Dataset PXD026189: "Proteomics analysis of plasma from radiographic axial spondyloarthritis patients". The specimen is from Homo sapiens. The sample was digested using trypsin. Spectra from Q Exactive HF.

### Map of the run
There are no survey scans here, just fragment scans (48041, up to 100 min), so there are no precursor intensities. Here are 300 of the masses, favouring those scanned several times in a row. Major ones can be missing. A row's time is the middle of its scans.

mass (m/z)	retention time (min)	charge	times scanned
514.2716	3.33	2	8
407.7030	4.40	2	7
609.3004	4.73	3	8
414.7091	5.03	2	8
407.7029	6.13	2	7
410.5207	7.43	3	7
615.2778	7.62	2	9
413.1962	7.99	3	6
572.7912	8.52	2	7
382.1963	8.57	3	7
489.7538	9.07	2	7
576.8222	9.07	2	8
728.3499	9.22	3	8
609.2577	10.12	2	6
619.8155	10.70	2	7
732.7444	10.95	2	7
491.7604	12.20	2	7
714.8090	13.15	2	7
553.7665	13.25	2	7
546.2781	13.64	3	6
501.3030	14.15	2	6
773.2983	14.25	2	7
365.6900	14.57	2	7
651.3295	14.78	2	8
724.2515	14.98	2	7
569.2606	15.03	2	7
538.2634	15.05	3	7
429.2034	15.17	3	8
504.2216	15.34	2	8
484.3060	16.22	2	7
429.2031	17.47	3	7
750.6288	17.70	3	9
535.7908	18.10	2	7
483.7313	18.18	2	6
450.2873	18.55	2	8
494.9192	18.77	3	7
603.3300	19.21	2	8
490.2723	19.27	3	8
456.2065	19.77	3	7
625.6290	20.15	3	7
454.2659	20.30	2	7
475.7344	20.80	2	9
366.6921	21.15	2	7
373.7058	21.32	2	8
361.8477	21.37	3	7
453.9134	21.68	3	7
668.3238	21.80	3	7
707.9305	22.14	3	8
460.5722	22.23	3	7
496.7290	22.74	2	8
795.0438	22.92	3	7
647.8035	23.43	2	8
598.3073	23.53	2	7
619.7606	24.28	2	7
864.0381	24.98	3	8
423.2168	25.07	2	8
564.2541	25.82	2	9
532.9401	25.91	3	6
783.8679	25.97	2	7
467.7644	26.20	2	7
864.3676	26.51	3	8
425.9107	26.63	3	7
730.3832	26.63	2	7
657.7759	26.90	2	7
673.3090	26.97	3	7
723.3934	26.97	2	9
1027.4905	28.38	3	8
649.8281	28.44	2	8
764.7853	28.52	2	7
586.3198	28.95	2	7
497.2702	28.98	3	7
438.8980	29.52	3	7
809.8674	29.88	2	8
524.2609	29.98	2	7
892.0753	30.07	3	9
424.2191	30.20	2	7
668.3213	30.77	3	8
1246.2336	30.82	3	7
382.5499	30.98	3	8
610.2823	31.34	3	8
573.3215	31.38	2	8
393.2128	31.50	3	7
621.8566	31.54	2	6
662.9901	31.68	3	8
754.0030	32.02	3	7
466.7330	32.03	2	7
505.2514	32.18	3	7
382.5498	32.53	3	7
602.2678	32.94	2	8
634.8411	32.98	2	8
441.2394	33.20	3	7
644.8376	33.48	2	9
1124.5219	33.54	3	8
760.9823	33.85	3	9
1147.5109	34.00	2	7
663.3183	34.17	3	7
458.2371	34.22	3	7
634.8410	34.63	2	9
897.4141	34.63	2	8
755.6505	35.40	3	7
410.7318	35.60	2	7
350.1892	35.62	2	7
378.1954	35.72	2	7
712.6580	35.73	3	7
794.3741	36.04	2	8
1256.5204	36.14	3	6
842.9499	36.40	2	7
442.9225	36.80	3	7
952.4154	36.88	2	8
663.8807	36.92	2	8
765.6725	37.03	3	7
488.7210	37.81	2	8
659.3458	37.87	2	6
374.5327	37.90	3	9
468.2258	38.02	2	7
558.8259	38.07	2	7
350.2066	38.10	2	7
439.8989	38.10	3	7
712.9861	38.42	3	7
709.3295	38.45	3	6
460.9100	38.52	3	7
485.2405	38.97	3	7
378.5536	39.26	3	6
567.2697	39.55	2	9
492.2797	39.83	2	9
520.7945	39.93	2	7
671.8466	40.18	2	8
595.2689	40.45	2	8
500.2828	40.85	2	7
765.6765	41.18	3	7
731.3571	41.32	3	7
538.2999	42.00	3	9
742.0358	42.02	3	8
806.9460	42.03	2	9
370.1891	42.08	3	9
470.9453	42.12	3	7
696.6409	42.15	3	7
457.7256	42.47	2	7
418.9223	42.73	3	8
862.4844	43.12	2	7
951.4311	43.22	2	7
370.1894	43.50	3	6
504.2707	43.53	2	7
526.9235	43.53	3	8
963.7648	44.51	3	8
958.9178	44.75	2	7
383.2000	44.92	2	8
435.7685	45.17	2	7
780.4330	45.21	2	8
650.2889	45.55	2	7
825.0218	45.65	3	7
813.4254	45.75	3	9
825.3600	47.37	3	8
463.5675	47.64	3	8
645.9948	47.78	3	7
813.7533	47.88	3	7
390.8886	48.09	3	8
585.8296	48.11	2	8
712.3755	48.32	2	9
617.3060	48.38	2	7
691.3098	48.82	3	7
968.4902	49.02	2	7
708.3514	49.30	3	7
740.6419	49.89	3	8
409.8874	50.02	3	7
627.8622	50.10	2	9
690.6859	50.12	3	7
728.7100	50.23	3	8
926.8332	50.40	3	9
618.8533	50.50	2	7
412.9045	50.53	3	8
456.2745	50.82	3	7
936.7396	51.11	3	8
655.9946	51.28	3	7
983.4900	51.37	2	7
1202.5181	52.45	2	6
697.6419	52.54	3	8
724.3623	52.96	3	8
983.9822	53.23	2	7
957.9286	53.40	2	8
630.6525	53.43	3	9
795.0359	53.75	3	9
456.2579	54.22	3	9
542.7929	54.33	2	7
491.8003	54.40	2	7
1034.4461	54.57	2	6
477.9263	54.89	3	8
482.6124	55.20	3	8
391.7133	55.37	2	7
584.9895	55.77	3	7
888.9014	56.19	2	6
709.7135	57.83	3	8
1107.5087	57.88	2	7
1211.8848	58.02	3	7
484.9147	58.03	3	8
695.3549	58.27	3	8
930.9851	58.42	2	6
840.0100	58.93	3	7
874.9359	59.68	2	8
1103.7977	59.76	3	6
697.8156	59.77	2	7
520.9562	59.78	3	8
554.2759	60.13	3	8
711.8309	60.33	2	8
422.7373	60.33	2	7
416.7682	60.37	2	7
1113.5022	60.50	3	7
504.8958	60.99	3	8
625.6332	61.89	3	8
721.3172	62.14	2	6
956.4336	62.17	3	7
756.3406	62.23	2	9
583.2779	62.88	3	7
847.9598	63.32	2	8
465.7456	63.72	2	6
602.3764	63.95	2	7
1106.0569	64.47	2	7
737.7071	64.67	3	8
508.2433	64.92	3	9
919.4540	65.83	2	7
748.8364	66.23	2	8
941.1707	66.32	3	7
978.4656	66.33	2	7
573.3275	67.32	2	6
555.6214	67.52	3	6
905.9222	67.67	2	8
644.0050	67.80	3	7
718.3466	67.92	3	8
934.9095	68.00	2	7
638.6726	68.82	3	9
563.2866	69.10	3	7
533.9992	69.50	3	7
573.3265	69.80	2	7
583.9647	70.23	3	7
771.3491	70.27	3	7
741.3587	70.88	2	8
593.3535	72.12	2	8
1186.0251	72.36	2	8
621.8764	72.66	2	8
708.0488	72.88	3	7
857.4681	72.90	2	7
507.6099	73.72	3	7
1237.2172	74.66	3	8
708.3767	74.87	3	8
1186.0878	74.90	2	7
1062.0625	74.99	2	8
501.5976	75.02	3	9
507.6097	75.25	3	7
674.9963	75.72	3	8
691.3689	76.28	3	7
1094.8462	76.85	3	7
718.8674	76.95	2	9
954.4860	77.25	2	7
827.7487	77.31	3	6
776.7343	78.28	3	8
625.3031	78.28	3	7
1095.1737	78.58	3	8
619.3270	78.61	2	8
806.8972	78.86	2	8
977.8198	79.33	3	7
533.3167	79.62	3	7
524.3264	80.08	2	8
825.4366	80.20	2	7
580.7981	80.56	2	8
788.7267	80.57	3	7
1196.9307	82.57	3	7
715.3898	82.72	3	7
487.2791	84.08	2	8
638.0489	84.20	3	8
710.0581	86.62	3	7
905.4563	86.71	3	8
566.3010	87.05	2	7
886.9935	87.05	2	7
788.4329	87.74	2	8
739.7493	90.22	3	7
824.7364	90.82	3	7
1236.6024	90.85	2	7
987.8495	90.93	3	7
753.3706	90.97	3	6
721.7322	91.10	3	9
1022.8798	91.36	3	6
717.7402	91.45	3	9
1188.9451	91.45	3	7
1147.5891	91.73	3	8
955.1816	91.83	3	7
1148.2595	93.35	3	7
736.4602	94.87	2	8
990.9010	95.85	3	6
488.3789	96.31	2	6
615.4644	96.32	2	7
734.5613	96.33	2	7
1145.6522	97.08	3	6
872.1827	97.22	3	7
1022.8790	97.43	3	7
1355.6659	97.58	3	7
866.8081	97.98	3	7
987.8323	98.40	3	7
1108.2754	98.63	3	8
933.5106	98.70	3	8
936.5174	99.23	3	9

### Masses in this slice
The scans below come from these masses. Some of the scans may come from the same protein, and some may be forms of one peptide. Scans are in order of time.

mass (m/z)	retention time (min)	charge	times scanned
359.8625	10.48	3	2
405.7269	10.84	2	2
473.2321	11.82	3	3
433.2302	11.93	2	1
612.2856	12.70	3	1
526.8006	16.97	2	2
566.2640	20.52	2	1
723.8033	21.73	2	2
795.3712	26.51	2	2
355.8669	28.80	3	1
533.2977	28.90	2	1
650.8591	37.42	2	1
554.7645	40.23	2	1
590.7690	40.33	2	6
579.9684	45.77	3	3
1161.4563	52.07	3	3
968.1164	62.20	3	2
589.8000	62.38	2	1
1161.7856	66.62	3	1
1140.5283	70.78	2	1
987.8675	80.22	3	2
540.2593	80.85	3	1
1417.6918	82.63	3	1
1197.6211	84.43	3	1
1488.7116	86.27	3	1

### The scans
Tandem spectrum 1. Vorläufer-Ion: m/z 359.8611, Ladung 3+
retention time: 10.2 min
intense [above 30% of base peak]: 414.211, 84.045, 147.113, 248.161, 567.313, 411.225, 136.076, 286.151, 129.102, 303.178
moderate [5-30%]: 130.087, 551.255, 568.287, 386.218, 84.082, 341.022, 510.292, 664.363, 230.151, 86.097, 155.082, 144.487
Candidate sequences:
1. REQPGVYTK (prob. 99%)
Marked peaks:
  84.045 imm. E-H2O
  84.082 imm. K-NH3
  129.102 y1-H2O+
  130.087 y1-NH3+
  136.076 imm. Y
  147.113 y1+
  155.082 internal PG
  230.151 y2-H2O+
  248.161 y2+
  286.151 b2+
  386.218 a3+
  411.225 y3+
  414.211 b3+
  510.292 y4+
  551.255 b5-NH3+
  567.313 y5+
  568.287 b5+
  664.363 y6+

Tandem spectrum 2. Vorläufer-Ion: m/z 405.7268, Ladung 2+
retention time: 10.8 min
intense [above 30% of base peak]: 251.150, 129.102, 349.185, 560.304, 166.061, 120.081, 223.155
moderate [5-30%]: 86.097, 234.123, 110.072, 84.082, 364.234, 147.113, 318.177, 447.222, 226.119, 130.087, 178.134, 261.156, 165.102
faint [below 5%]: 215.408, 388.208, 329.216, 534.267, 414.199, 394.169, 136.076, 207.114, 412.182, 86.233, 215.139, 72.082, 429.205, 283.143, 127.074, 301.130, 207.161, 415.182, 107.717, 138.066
Candidate sequences:
1. LHLEGNK (prob. 99%)
Marked peaks:
  84.082 imm. K-NH3
  86.097 imm. L/I
  110.072 imm. H
  129.102 y1-H2O+
  130.087 y1-NH3+
  147.113 y1+
  223.155 a2+
  251.150 b2+
  261.156 y2+
  318.177 y3+
  349.185 y6++
  364.234 b3+
  414.199 internal LEGN
  429.205 y4-H2O+
  447.222 y4+
  560.304 y5+

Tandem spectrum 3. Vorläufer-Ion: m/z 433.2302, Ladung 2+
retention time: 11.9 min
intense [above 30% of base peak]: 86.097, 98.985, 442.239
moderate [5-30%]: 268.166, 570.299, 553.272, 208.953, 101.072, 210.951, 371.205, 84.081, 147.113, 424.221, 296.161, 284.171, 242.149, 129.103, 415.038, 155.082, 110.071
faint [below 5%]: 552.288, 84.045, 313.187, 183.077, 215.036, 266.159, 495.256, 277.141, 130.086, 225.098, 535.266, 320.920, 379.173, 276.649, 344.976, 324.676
Candidate sequences:
1. [Gln->pyro-Glu]-QAIQASHK (prob. 99%)
Marked peaks:
  84.045 a1+
  84.081 imm. K-NH3
  86.097 imm. L/I
  101.072 imm. Q
  110.071 imm. H
  129.103 y1-H2O+
  130.086 y1-NH3+
  147.113 y1+
  155.082 a2+
  183.077 b2+
  225.098 internal SH
  242.149 internal IQ
  266.159 y2-H2O+
  268.166 a3+
  276.649 y5-H2O++
  277.141 y5-NH3++
  284.171 y2+
  296.161 b3+
  313.187 internal AIQ
  371.205 y3+
  424.221 b4+
  442.239 y4+
  495.256 b5+
  552.288 y5-H2O+
  553.272 y5-NH3+
  570.299 y5+

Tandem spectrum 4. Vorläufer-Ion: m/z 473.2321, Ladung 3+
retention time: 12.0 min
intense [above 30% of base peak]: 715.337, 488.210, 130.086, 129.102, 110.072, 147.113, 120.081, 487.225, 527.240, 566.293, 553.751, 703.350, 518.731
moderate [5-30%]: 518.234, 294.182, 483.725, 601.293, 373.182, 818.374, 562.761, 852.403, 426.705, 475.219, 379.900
Candidate sequences:
1. RSEN[Deamidated]INHNSAFK (prob. 70%)
2. RSENIN[Deamidated]HNSAFK (prob. 25%)
These differ only in where the modification sits.
Marked peaks (first sequence):
  110.072 imm. H
  120.081 imm. F
  129.102 y1-H2O+
  130.086 y1-NH3+
  147.113 y1+
  294.182 y2+
  373.182 b3+
  426.705 b7++
  475.219 b8-NH3++
  483.725 b8++
  488.210 b4+
  518.234 b9-H2O++
  518.731 b9-NH3++
  527.240 b9++
  553.751 b10-H2O++
  562.761 b10++
  566.293 y5+
  601.293 b5+
  703.350 y6+
  715.337 b6+
  852.403 b7+

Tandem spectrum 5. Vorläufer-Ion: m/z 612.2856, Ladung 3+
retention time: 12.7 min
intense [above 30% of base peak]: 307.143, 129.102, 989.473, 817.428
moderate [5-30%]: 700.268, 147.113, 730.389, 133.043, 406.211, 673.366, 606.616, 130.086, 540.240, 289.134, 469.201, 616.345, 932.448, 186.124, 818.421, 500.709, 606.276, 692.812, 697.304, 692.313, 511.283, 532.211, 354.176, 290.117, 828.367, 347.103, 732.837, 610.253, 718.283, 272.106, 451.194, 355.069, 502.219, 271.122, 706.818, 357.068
Candidate sequences:
1. EGGKDAC[Carbamidomethyl]KGDSGGPLVC[Carbamidomethyl]K (prob. 99%)
Marked peaks:
  129.102 y1-H2O+
  130.086 y1-NH3+
  133.043 imm. C(cam)
  147.113 y1+
  186.124 internal GK
  289.134 y2-H2O+
  290.117 y2-NH3+
  307.143 y2+
  347.103 internal DAC[Carbamidomethyl]
  354.176 b4-H2O+
  406.211 y3+
  469.201 b5-H2O+
  500.709 b10-H2O++
  540.240 b6-H2O+
  606.276 precursor-H2O+++
  606.616 precursor-NH3+++
  610.253 b13++
  616.345 y5+
  673.366 y6+
  700.268 b7-H2O+
  718.283 b7+
  730.389 y7+
  817.428 y8+
  828.367 b8-H2O+
  932.448 y9+
  989.473 y10+

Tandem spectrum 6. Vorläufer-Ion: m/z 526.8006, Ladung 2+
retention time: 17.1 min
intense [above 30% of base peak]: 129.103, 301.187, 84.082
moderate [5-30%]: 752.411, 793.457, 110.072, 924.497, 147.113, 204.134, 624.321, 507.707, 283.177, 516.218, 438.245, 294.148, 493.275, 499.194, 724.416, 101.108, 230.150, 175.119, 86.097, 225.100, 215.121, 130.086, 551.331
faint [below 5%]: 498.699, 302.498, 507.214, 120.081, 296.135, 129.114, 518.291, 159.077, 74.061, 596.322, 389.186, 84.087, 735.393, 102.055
Candidate sequences:
1. KMEILHPGK (prob. 99%)
Marked peaks:
  84.082 imm. K-NH3
  86.097 imm. L/I
  101.108 a1+
  102.055 imm. E
  110.072 imm. H
  129.103 y1-H2O+
  130.086 y1-NH3+
  147.113 y1+
  204.134 y2+
  283.177 y3-H2O+
  301.187 y3+
  389.186 b3+
  438.245 y4+
  493.275 internal EILH
  518.291 precursor-NH3++
  551.331 y5+
  724.416 a6+
  735.393 b6-NH3+
  752.411 b6+
  793.457 y7+
  924.497 y8+

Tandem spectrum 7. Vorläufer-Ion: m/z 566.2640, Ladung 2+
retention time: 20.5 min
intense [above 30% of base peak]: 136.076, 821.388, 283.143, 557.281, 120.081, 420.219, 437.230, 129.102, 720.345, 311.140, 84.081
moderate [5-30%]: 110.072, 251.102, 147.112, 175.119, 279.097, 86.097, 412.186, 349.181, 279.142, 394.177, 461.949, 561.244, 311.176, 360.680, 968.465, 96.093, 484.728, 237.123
Candidate sequences:
1. YFTYHASSR (prob. 99%)
Marked peaks:
  110.072 imm. H
  120.081 imm. F
  136.076 imm. Y
  175.119 y1+
  279.142 y5++
  283.143 a2+
  311.140 b2+
  349.181 y3+
  360.680 y6++
  394.177 b3-H2O+
  412.186 b3+
  420.219 y4+
  484.728 y8++
  557.281 y5+
  720.345 y6+
  821.388 y7+
  968.465 y8+

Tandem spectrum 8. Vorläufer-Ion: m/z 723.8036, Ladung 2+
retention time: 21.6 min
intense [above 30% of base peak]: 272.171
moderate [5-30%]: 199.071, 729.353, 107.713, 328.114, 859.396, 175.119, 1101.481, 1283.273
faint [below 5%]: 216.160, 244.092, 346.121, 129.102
Candidate sequences:
1. DTEDQEDQVDPR (prob. 90%)
Marked peaks:
  175.119 y1+
  199.071 b2-H2O+
  244.092 internal DQ
  272.171 y2+
  328.114 b3-H2O+
  346.121 b3+
  729.353 y6+
  1101.481 y9+

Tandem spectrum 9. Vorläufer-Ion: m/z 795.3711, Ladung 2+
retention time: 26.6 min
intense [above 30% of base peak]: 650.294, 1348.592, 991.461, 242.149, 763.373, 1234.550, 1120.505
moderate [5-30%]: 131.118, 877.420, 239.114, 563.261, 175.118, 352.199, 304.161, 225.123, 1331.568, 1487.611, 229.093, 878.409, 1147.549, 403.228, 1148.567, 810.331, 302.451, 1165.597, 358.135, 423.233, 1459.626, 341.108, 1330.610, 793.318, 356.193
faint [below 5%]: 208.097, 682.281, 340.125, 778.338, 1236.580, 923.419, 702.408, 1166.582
Candidate sequences:
1. LQNNENNISC[Carbamidomethyl]VER (prob. 99%)
Marked peaks:
  175.118 y1+
  225.123 b2-NH3+
  229.093 internal NN
  242.149 b2+
  304.161 y2+
  340.125 internal NNE-H2O
  356.193 b3+
  358.135 internal NNE
  403.228 y3+
  563.261 y4+
  650.294 y5+
  763.373 y6+
  810.331 b7-NH3+
  877.420 y7+
  923.419 b8-NH3+
  991.461 y8+
  1120.505 y9+
  1234.550 y10+
  1331.568 y11-NH3+
  1348.592 y11+
  1459.626 y12-NH3+

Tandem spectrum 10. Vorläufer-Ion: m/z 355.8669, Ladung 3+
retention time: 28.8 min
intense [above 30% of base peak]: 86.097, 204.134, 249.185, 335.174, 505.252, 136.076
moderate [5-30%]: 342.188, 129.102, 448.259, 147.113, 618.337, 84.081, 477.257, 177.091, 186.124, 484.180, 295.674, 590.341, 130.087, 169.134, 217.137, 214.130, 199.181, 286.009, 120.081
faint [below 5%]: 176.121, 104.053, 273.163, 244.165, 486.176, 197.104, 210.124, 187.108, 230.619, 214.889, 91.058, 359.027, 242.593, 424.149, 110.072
Candidate sequences:
1. GRQYLIMGK (prob. 99%)
Marked peaks:
  84.081 imm. K-NH3
  86.097 imm. L/I
  104.053 imm. M
  129.102 y1-H2O+
  130.087 y1-NH3+
  136.076 imm. Y
  147.113 y1+
  186.124 y2-H2O+
  187.108 y2-NH3+
  197.104 b2-NH3+
  204.134 y2+
  214.130 b2+
  335.174 y3+
  342.188 b3+
  448.259 y4+
  477.257 a4+
  505.252 b4+
  590.341 a5+
  618.337 b5+

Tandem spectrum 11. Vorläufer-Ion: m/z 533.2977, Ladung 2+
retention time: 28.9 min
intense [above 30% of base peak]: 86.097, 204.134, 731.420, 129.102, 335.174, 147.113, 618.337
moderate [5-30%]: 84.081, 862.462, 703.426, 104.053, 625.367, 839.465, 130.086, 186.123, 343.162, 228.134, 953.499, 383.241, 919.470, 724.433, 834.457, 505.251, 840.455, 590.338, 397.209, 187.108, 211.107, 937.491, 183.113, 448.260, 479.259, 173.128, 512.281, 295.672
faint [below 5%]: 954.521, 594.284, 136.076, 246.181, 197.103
Same neutral mass as scan 10, in a different charge state and at about the same time. Recurring here: that scan's b4+, b5+, y1+, y2+, y3+ and y4+.
Candidate sequences:
1. GRQYLIMGK (prob. 99%)
Marked peaks:
  84.081 imm. K-NH3
  86.097 imm. L/I
  104.053 imm. M
  129.102 y1-H2O+
  130.086 y1-NH3+
  136.076 imm. Y
  147.113 y1+
  186.123 y2-H2O+
  187.108 y2-NH3+
  197.103 b2-NH3+
  204.134 y2+
  335.174 y3+
  448.260 y4+
  505.251 b4+
  590.338 a5+
  618.337 b5+
  703.426 a6+
  731.420 b6+
  862.462 b7+

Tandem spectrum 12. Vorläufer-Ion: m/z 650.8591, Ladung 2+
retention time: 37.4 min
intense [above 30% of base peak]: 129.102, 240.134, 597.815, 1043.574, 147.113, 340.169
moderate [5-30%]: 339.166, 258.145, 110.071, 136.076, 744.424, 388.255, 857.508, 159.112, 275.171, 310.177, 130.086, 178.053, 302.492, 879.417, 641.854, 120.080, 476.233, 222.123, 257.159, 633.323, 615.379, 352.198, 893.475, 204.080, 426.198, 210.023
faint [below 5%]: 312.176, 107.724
Candidate sequences:
1. EKGEIQ[Deamidated]NILQK (prob. 95%)
Marked peaks:
  129.102 y1-H2O+
  130.086 y1-NH3+
  147.113 y1+
  240.134 b2-H2O+
  257.159 y2-H2O+
  258.145 b2+
  275.171 y2+
  388.255 y3+
  426.198 b4-H2O+
  615.379 y5+
  641.854 precursor-H2O++
  744.424 y6+
  857.508 y7+
  1043.574 y9+

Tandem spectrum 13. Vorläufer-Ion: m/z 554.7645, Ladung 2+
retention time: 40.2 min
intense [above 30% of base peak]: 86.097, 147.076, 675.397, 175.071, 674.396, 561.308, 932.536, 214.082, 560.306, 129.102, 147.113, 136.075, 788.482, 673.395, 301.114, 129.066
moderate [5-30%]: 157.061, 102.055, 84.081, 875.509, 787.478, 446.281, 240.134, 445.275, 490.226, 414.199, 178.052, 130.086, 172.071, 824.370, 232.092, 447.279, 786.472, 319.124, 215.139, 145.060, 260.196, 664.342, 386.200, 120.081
Candidate sequences:
1. GNLC[Carbamidomethyl]VNLM[Dioxidation]R (prob. 40%)
2. something unlisted (prob. 60%)
Marked peaks:
  86.097 imm. L/I
  172.071 b2+
  664.342 y5+
  824.370 y6+

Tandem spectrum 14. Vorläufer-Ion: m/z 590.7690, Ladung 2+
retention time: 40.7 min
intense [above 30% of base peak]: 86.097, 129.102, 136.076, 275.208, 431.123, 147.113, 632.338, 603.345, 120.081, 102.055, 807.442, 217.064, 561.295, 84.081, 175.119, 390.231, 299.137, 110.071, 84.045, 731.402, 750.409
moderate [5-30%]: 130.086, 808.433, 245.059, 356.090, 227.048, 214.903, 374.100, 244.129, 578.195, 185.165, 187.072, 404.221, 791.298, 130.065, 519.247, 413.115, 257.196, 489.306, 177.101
Candidate sequences:
1. C[Pyro-carbamidomethyl]TEGFNVDKK (prob. 75%)
2. something unlisted (prob. 25%)
Marked peaks:
  84.045 imm. E-H2O
  84.081 imm. K-NH3
  102.055 imm. E
  120.081 imm. F
  129.102 y1-H2O+
  130.086 y1-NH3+
  147.113 y1+
  187.072 internal EG
  217.064 a2+
  227.048 b2-H2O+
  244.129 internal DK
  245.059 b2+
  257.196 y2-H2O+
  275.208 y2+
  356.090 b3-H2O+
  374.100 b3+
  390.231 y3+
  404.221 y7++
  413.115 b4-H2O+
  431.123 b4+
  489.306 y4+
  578.195 b5+
  603.345 y5+
  750.409 y6+
  791.298 b7+
  807.442 y7+

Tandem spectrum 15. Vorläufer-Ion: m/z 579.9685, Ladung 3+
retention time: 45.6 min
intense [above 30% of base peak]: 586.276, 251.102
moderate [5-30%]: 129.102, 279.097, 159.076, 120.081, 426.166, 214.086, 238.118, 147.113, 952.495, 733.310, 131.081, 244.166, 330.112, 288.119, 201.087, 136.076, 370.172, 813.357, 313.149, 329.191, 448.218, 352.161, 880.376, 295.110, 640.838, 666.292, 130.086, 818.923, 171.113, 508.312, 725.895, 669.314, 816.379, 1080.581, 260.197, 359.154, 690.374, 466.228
Candidate sequences:
1. TGEAVAEKDSEITFIK (prob. 99%)
Marked peaks:
  120.081 imm. F
  129.102 y1-H2O+
  130.086 y1-NH3+
  131.081 a2+
  147.113 y1+
  159.076 b2+
  260.197 y2+
  288.119 b3+
  359.154 b4+
  508.312 y4+
  640.838 y11++
  690.374 y12++
  725.895 y13++
  818.923 y15++
  952.495 y8+
Probable co-eluting peptide: DYFM[Oxidation]PC[Carbamidomethyl]PGR (2+, m/z 579.74): b2+ 279.097, y3+ 329.191, b3+ 426.166, y5+ 586.276, y6+ 733.310, y7+ 880.376

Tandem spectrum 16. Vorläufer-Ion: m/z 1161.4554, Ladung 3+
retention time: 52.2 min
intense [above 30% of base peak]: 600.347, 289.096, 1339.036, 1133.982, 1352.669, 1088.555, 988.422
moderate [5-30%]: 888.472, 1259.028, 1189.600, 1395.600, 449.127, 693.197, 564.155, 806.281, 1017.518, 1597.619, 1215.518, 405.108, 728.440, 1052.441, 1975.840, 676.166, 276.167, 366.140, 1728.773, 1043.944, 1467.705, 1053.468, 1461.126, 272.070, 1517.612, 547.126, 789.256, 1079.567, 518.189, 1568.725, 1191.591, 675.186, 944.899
Candidate sequences:
1. C[Carbamidomethyl]QC[Carbamidomethyl]DELC[Carbamidomethyl]SYYQSC[Carbamidomethyl]C[Carbamidomethyl]TDYTAEC[Carbamidomethyl]KPQVTR (prob. 99%)
Marked peaks:
  272.070 b2-NH3+
  276.167 y2+
  289.096 b2+
  405.108 internal C[Carbamidomethyl]DE
  449.127 b3+
  518.189 internal C[Carbamidomethyl]DEL
  547.126 b4-NH3+
  564.155 b4+
  600.347 y5+
  675.186 b5-H2O+
  676.166 b5-NH3+
  693.197 b5+
  728.440 y6+
  789.256 b6-NH3+
  806.281 b6+
  888.472 y7+
  944.899 y15++
  988.422 y16++
  1017.518 y8+
  1043.944 y17-NH3++
  1052.441 y17++
  1088.555 y9+
  1133.982 y18++
  1189.600 y10+
  1215.518 y19++
  1259.028 y20++
  1339.036 y21++
  1352.669 y11+
  1395.600 y22++
  1467.705 y12+
  1517.612 y24++
  1568.725 y13+
  1597.619 y25++
  1728.773 y14+
  1975.840 y16+

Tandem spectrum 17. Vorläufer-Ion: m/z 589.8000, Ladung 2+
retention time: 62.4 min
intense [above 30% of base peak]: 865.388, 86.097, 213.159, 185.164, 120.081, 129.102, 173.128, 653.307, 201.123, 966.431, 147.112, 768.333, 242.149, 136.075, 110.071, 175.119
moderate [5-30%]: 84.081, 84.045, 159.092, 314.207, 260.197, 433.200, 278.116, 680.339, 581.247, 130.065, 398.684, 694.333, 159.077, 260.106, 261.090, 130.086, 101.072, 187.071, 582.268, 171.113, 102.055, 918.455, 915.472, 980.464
Candidate sequences: unidentified

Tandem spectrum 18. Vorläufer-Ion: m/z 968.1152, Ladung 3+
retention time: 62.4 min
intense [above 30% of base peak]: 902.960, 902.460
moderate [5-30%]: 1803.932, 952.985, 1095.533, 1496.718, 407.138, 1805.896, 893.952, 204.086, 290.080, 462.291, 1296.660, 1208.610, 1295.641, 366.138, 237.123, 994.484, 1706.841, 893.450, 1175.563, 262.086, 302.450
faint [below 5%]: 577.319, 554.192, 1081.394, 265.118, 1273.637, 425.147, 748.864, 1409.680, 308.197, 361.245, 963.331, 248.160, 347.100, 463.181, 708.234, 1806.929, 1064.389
Candidate sequences:
1. YTC[Carbamidomethyl]QGN[Deamidated]SWTPPISNSLTC[Carbamidomethyl]EKDTLTK (prob. 50%)
2. YTC[Carbamidomethyl]Q[Deamidated]GNSWTPPISNSLTC[Carbamidomethyl]EKDTLTK (prob. 45%)
These differ only in where the modification sits.
Marked peaks (first sequence):
  237.123 a2+
  248.160 y2+
  262.086 internal TC[Carbamidomethyl]
  265.118 b2+
  290.080 internal C[Carbamidomethyl]E
  308.197 internal PPI
  361.245 y3+
  407.138 b3-H2O+
  425.147 b3+
  462.291 y4+
  577.319 y5+
  708.234 b6-NH3+
  748.864 y13++
  893.450 y16-H2O++
  893.952 y16-NH3++
  902.460 y16++
  902.960 y16++ iso1
  952.985 y17++
  994.484 y8+
  1081.394 b9-H2O+
  1095.533 y9+
  1175.563 y21++
  1208.610 y10+
  1295.641 y11+
  1409.680 y12+
  1496.718 y13+
  1706.841 y15+
  1803.932 y16+

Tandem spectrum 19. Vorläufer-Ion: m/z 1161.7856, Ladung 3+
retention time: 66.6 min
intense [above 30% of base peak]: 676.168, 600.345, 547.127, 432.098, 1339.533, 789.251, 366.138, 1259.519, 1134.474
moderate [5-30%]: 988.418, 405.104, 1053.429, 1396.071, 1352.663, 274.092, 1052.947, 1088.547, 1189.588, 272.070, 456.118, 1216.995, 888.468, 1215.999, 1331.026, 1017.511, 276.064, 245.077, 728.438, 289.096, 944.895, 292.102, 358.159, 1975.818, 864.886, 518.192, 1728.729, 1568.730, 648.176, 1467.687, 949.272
Relative to scan 16, the neutral mass is about 0.99 Da heavier. Shared peaks include scan 16's y9+, y10+, y11+, y12+, y13+, y15++, y16+ and y16++. Shifted by that mass, divided by the ion's charge: scan 16's y17++ to 1052.947, y18++ to 1134.474, y19++ to 1215.999, y20++ to 1259.519, y21++ to 1339.533.
Candidate sequences:
1. C[Carbamidomethyl]QC[Carbamidomethyl]DELC[Carbamidomethyl]SYYQ[Deamidated]SC[Carbamidomethyl]C[Carbamidomethyl]TDYTAEC[Carbamidomethyl]KPQVTR (prob. 95%)
Marked peaks:
  245.077 internal DE
  272.070 b2-NH3+
  276.064 internal C[Carbamidomethyl]D
  289.096 b2+
  358.159 internal DEL
  405.104 internal C[Carbamidomethyl]DE
  432.098 b3-NH3+
  518.192 internal C[Carbamidomethyl]DEL
  547.127 b4-NH3+
  600.345 y5+
  676.168 b5-NH3+
  728.438 y6+
  789.251 b6-NH3+
  864.886 y14++
  888.468 y7+
  944.895 y15++
  949.272 b7-NH3+
  988.418 y16++
  1017.511 y8+
  1052.947 y17++
  1088.547 y9+
  1134.474 y18++
  1189.588 y10+
  1215.999 y19++
  1259.519 y20++
  1331.026 y21-NH3++
  1339.533 y21++
  1352.663 y11+
  1396.071 y22++
  1467.687 y12+
  1568.730 y13+
  1975.818 y16+

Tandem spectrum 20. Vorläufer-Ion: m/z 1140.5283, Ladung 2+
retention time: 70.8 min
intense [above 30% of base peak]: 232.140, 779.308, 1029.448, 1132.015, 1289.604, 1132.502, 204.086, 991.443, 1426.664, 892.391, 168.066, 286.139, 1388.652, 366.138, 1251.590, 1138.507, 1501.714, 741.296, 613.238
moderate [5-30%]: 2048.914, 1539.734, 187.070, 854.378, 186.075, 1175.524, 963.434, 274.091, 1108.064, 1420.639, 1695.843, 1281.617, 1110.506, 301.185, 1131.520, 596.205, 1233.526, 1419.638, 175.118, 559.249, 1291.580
Candidate sequences:
1. C[Carbamidomethyl]LN[Ammonia-loss]NQQLHFLHIGSC[Carbamidomethyl]QDGR (prob. 25%)
2. C[Carbamidomethyl]LNN[Ammonia-loss]QQLHFLHIGSC[Carbamidomethyl]QDGR (prob. 25%)
3. C[Carbamidomethyl]LNNQ[Ammonia-loss]QLHFLHIGSC[Carbamidomethyl]QDGR (prob. 20%)
4. something unlisted (prob. 30%)
These differ only in where the modification sits.
Marked peaks (first sequence):
  175.118 y1+
  232.140 y2+
  596.205 b5-NH3+
  613.238 b5+
  741.296 b6+
  779.308 y7+
  854.378 b7+
  892.391 y8+
  991.443 b8+
  1029.448 y9+
  1110.506 a9+
  1131.520 precursor-H2O++
  1132.015 precursor-NH3++
  1138.507 b9+
  1251.590 b10+
  1289.604 y11+
  1388.652 b11+
  1426.664 y12+
  1501.714 b12+
  1539.734 y13+
  2048.914 b17+

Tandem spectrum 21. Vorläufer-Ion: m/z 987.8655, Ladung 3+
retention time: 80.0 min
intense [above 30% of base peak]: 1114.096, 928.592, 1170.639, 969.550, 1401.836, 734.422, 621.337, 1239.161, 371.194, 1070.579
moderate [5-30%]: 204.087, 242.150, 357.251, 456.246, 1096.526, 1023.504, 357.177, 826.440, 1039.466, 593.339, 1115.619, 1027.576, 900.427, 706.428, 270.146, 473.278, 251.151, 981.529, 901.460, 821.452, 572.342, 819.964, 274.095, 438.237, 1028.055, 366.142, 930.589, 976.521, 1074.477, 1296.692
Candidate sequences:
1. LQELHLSSN[Deamidated]GLESLSPEFLRPVPQLR isolated at M+1 (prob. 90%)
Marked peaks:
  242.150 b2+
  251.151 internal LH
  371.194 b3+
  593.339 a5+
  621.337 b5+
  706.428 a6+
  734.422 b6+
  819.964 y14++
  821.452 b7+
  969.550 y17++
  981.529 precursor-H2O+++
  1023.504 b9+
  1070.579 y19++
  1114.096 y20++
  1170.639 y21++
  1239.161 y22++

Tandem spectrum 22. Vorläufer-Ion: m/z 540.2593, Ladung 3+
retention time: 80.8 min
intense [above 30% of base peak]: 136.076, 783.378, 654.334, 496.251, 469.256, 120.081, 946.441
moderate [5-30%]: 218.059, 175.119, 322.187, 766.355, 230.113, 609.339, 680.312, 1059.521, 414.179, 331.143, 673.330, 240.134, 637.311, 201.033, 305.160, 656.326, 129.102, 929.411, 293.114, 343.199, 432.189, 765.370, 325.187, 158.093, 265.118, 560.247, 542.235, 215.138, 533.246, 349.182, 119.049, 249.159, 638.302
Candidate sequences:
1. GC[Carbamidomethyl]LTQLYENAFFR (prob. 99%)
Marked peaks:
  120.081 imm. F
  136.076 imm. Y
  158.093 y1-NH3+
  175.119 y1+
  215.138 internal LT
  218.059 b2+
  230.113 internal TQ
  265.118 internal YE-CO
  293.114 internal YE
  305.160 y2-NH3+
  322.187 y2+
  325.187 internal LTQ-H2O
  331.143 b3+
  343.199 internal LTQ
  414.179 b4-H2O+
  432.189 b4+
  469.256 y3+
  542.235 b5-H2O+
  560.247 b5+
  637.311 y5-NH3+
  654.334 y5+
  673.330 b6+
  765.370 y6-H2O+
  766.355 y6-NH3+
  783.378 y6+
  929.411 y7-NH3+
  946.441 y7+
  1059.521 y8+

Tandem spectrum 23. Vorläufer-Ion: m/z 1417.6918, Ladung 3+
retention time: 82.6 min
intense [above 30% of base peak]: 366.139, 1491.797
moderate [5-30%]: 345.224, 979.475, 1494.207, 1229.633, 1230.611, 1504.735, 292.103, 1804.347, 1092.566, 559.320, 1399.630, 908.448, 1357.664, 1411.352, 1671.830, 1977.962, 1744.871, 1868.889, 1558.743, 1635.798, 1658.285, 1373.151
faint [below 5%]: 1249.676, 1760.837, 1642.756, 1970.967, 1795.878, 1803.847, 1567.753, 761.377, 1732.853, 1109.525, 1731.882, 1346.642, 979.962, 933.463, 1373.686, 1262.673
Candidate sequences:
1. VLSNVESGFSLKPC[Carbamidomethyl]ALSEIGC[Carbamidomethyl]HMN[Deamidated]IFQHLAFSDVDVAR isolated at M+2 (prob. 80%)
2. VLSN[Deamidated]VESGFSLKPC[Carbamidomethyl]ALSEIGC[Carbamidomethyl]HMNIFQHLAFSDVDVAR isolated at M+2 (prob. 10%)
3. something unlisted (prob. 10%)
Marked peaks (first sequence):
  345.224 y3+
  559.320 y5+
  761.377 y7+
  908.448 y8+
  933.463 b9+
  979.475 y9+
  1092.566 y10+
  1109.525 y19++
  1229.633 y11+
  1357.664 y12+
  1373.151 b25++
  1411.352 precursor-NH3+++
  1504.735 y13+
  1558.743 y27++
  1635.798 b29++
  1732.853 y15+
  1744.871 b31++
  1760.837 y31++
  1795.878 y32-NH3++
  1804.347 y32++
  1868.889 y33++

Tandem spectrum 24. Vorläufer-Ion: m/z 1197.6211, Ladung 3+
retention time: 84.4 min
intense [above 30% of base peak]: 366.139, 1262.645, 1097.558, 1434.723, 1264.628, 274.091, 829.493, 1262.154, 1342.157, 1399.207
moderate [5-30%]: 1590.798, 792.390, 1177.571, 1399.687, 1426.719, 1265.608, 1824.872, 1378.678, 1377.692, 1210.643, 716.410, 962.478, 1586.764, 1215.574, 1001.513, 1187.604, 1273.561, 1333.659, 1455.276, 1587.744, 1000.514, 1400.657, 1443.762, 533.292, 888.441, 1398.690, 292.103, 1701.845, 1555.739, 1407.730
Candidate sequences:
1. KQLQFALPDSLTTWEIQGVGISNTGIC[Carbamidomethyl]VADTVK isolated at M+1 (prob. 80%)
2. KQLQFALPDSLTTWEIQ[Deamidated]GVGISNTGIC[Carbamidomethyl]VADTVK (prob. 10%)
The 1 Da shift has two readings: isotope or deamidation.
Marked peaks (first sequence):
  533.292 y5+
  716.410 b6+
  792.390 y7+
  829.493 b7+
  888.441 y8-NH3+
  962.478 y9+
  1000.514 b17++
  1177.571 y11+
  1264.628 y12+
  1377.692 y13+
  1434.723 y14+
  1443.762 b13+
  1590.798 y16+
  1701.845 y17-NH3+

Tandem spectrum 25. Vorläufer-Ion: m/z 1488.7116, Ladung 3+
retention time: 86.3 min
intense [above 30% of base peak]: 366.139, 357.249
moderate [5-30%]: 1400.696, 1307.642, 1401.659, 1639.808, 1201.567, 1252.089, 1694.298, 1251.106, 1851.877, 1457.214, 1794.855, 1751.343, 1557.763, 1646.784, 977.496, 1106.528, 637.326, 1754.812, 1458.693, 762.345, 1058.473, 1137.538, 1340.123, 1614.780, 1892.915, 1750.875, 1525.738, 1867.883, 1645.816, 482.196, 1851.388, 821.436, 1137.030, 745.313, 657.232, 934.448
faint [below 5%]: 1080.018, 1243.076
Candidate sequences:
1. YVEQNQNSIC[Carbamidomethyl]N[Deamidated]SLLWLVENYQLDNGSFKENSQYQPIK (prob. 70%)
2. YVEQNQNSIC[Carbamidomethyl]NSLLWLVENYQLDNGSFKENSQYQPIK isolated at M+1 (prob. 5%)
3. something unlisted (prob. 25%)
The 1 Da shift has two readings: isotope or deamidation.
Marked peaks (first sequence):
  357.249 y3+
  745.313 b6-NH3+
  762.345 b6+
  934.448 y16++
  977.496 y8+
  1058.473 b9-H2O+
  1080.018 y18++
  1106.528 y9+
  1137.030 y19++
  1137.538 y19++ iso1
  1201.567 y20++
  1251.106 y21++
  1307.642 y22++
  1400.696 y23++
  1457.214 y24++
  1525.738 y13+
  1614.780 y27++
  1639.808 y14+
  1751.343 y29++
  1754.812 y15+
  1794.855 y30++
  1851.877 y31++
  1867.883 y16+

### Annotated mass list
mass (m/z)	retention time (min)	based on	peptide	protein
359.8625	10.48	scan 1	REQPGVYTK	KLKB1
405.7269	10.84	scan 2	LHLEGNK	LRG1
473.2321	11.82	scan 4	RSEN[Deamidated]INHNSAFK (site uncertain)	C6
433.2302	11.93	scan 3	[Gln->pyro-Glu]-QAIQASHK	C6
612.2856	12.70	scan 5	EGGKDAC[Carbamidomethyl]KGDSGGPLVC[Carbamidomethyl]K	KLKB1
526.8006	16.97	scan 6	KMEILHPGK	C6
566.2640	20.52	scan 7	YFTYHASSR	C1QB
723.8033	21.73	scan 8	DTEDQEDQVDPR	PROC
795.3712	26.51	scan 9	LQNNENNISC[Carbamidomethyl]VER	CFHR1 (or a close relative)
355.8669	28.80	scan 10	GRQYLIMGK	C5
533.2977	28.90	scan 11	GRQYLIMGK	C5
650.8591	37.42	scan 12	EKGEIQ[Deamidated]NILQK	KLKB1
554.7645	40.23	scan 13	GNLC[Carbamidomethyl]VNLM[Dioxidation]R (only a guess)	C1QB, if the peptide is right
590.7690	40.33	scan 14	C[Pyro-carbamidomethyl]TEGFNVDKK (uncertain)	VTN, if the peptide is right
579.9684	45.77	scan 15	TGEAVAEKDSEITFIK	C5
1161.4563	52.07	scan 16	C[Carbamidomethyl]QC[Carbamidomethyl]DELC[Carbamidomethyl]SYYQSC[Carbamidomethyl]C[Carbamidomethyl]TDYTAEC[Carbamidomethyl]KPQVTR	VTN
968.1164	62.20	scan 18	YTC[Carbamidomethyl]QGN[Deamidated]SWTPPISNSLTC[Carbamidomethyl]EKDTLTK (site uncertain)	C6
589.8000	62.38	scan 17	unlabelled	-
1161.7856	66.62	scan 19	C[Carbamidomethyl]QC[Carbamidomethyl]DELC[Carbamidomethyl]SYYQ[Deamidated]SC[Carbamidomethyl]C[Carbamidomethyl]TDYTAEC[Carbamidomethyl]KPQVTR	VTN
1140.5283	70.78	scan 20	C[Carbamidomethyl]LN[Ammonia-loss]NQQLHFLHIGSC[Carbamidomethyl]QDGR (only a guess)	C6, if the peptide is right
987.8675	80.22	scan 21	LQELHLSSN[Deamidated]GLESLSPEFLRPVPQLR isolated at M+1	LRG1
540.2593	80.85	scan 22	GC[Carbamidomethyl]LTQLYENAFFR	KLKB1
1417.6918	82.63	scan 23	VLSNVESGFSLKPC[Carbamidomethyl]ALSEIGC[Carbamidomethyl]HMN[Deamidated]IFQHLAFSDVDVAR isolated at M+2 (uncertain)	KLKB1
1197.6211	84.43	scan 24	KQLQFALPDSLTTWEIQGVGISNTGIC[Carbamidomethyl]VADTVK isolated at M+1 (uncertain)	C5
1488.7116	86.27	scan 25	YVEQNQNSIC[Carbamidomethyl]N[Deamidated]SLLWLVENYQLDNGSFKENSQYQPIK (uncertain)	C5, if the peptide is right

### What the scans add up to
- Scans 1, 5, 12, 22 and 23: 5 peptides of Plasma kallikrein (KLKB1, P03952). These scans cover residues 20-32, 181-218, 527-537, 568-585 and 605-613 of its 638 residues.
- Scans 2 and 21: 2 peptides of Leucine-rich alpha-2-glycoprotein (LRG1, P02750). These scans cover residues 94-119 and 217-223 of its 347 residues.
- Scans 3, 4, 6 and 18: 4 peptides of Complement component C6 (C6, P13671). These scans cover residues 289-308, 744-768 and 923-931 of its 934 residues. Scan 20 may belong here too.
- Scans 10, 11, 15 and 24: 3 peptides of Complement C5 (C5, P01031). These scans cover residues 784-816, 1587-1602 and 1614-1622 of its 1676 residues. Scan 25 may belong here too.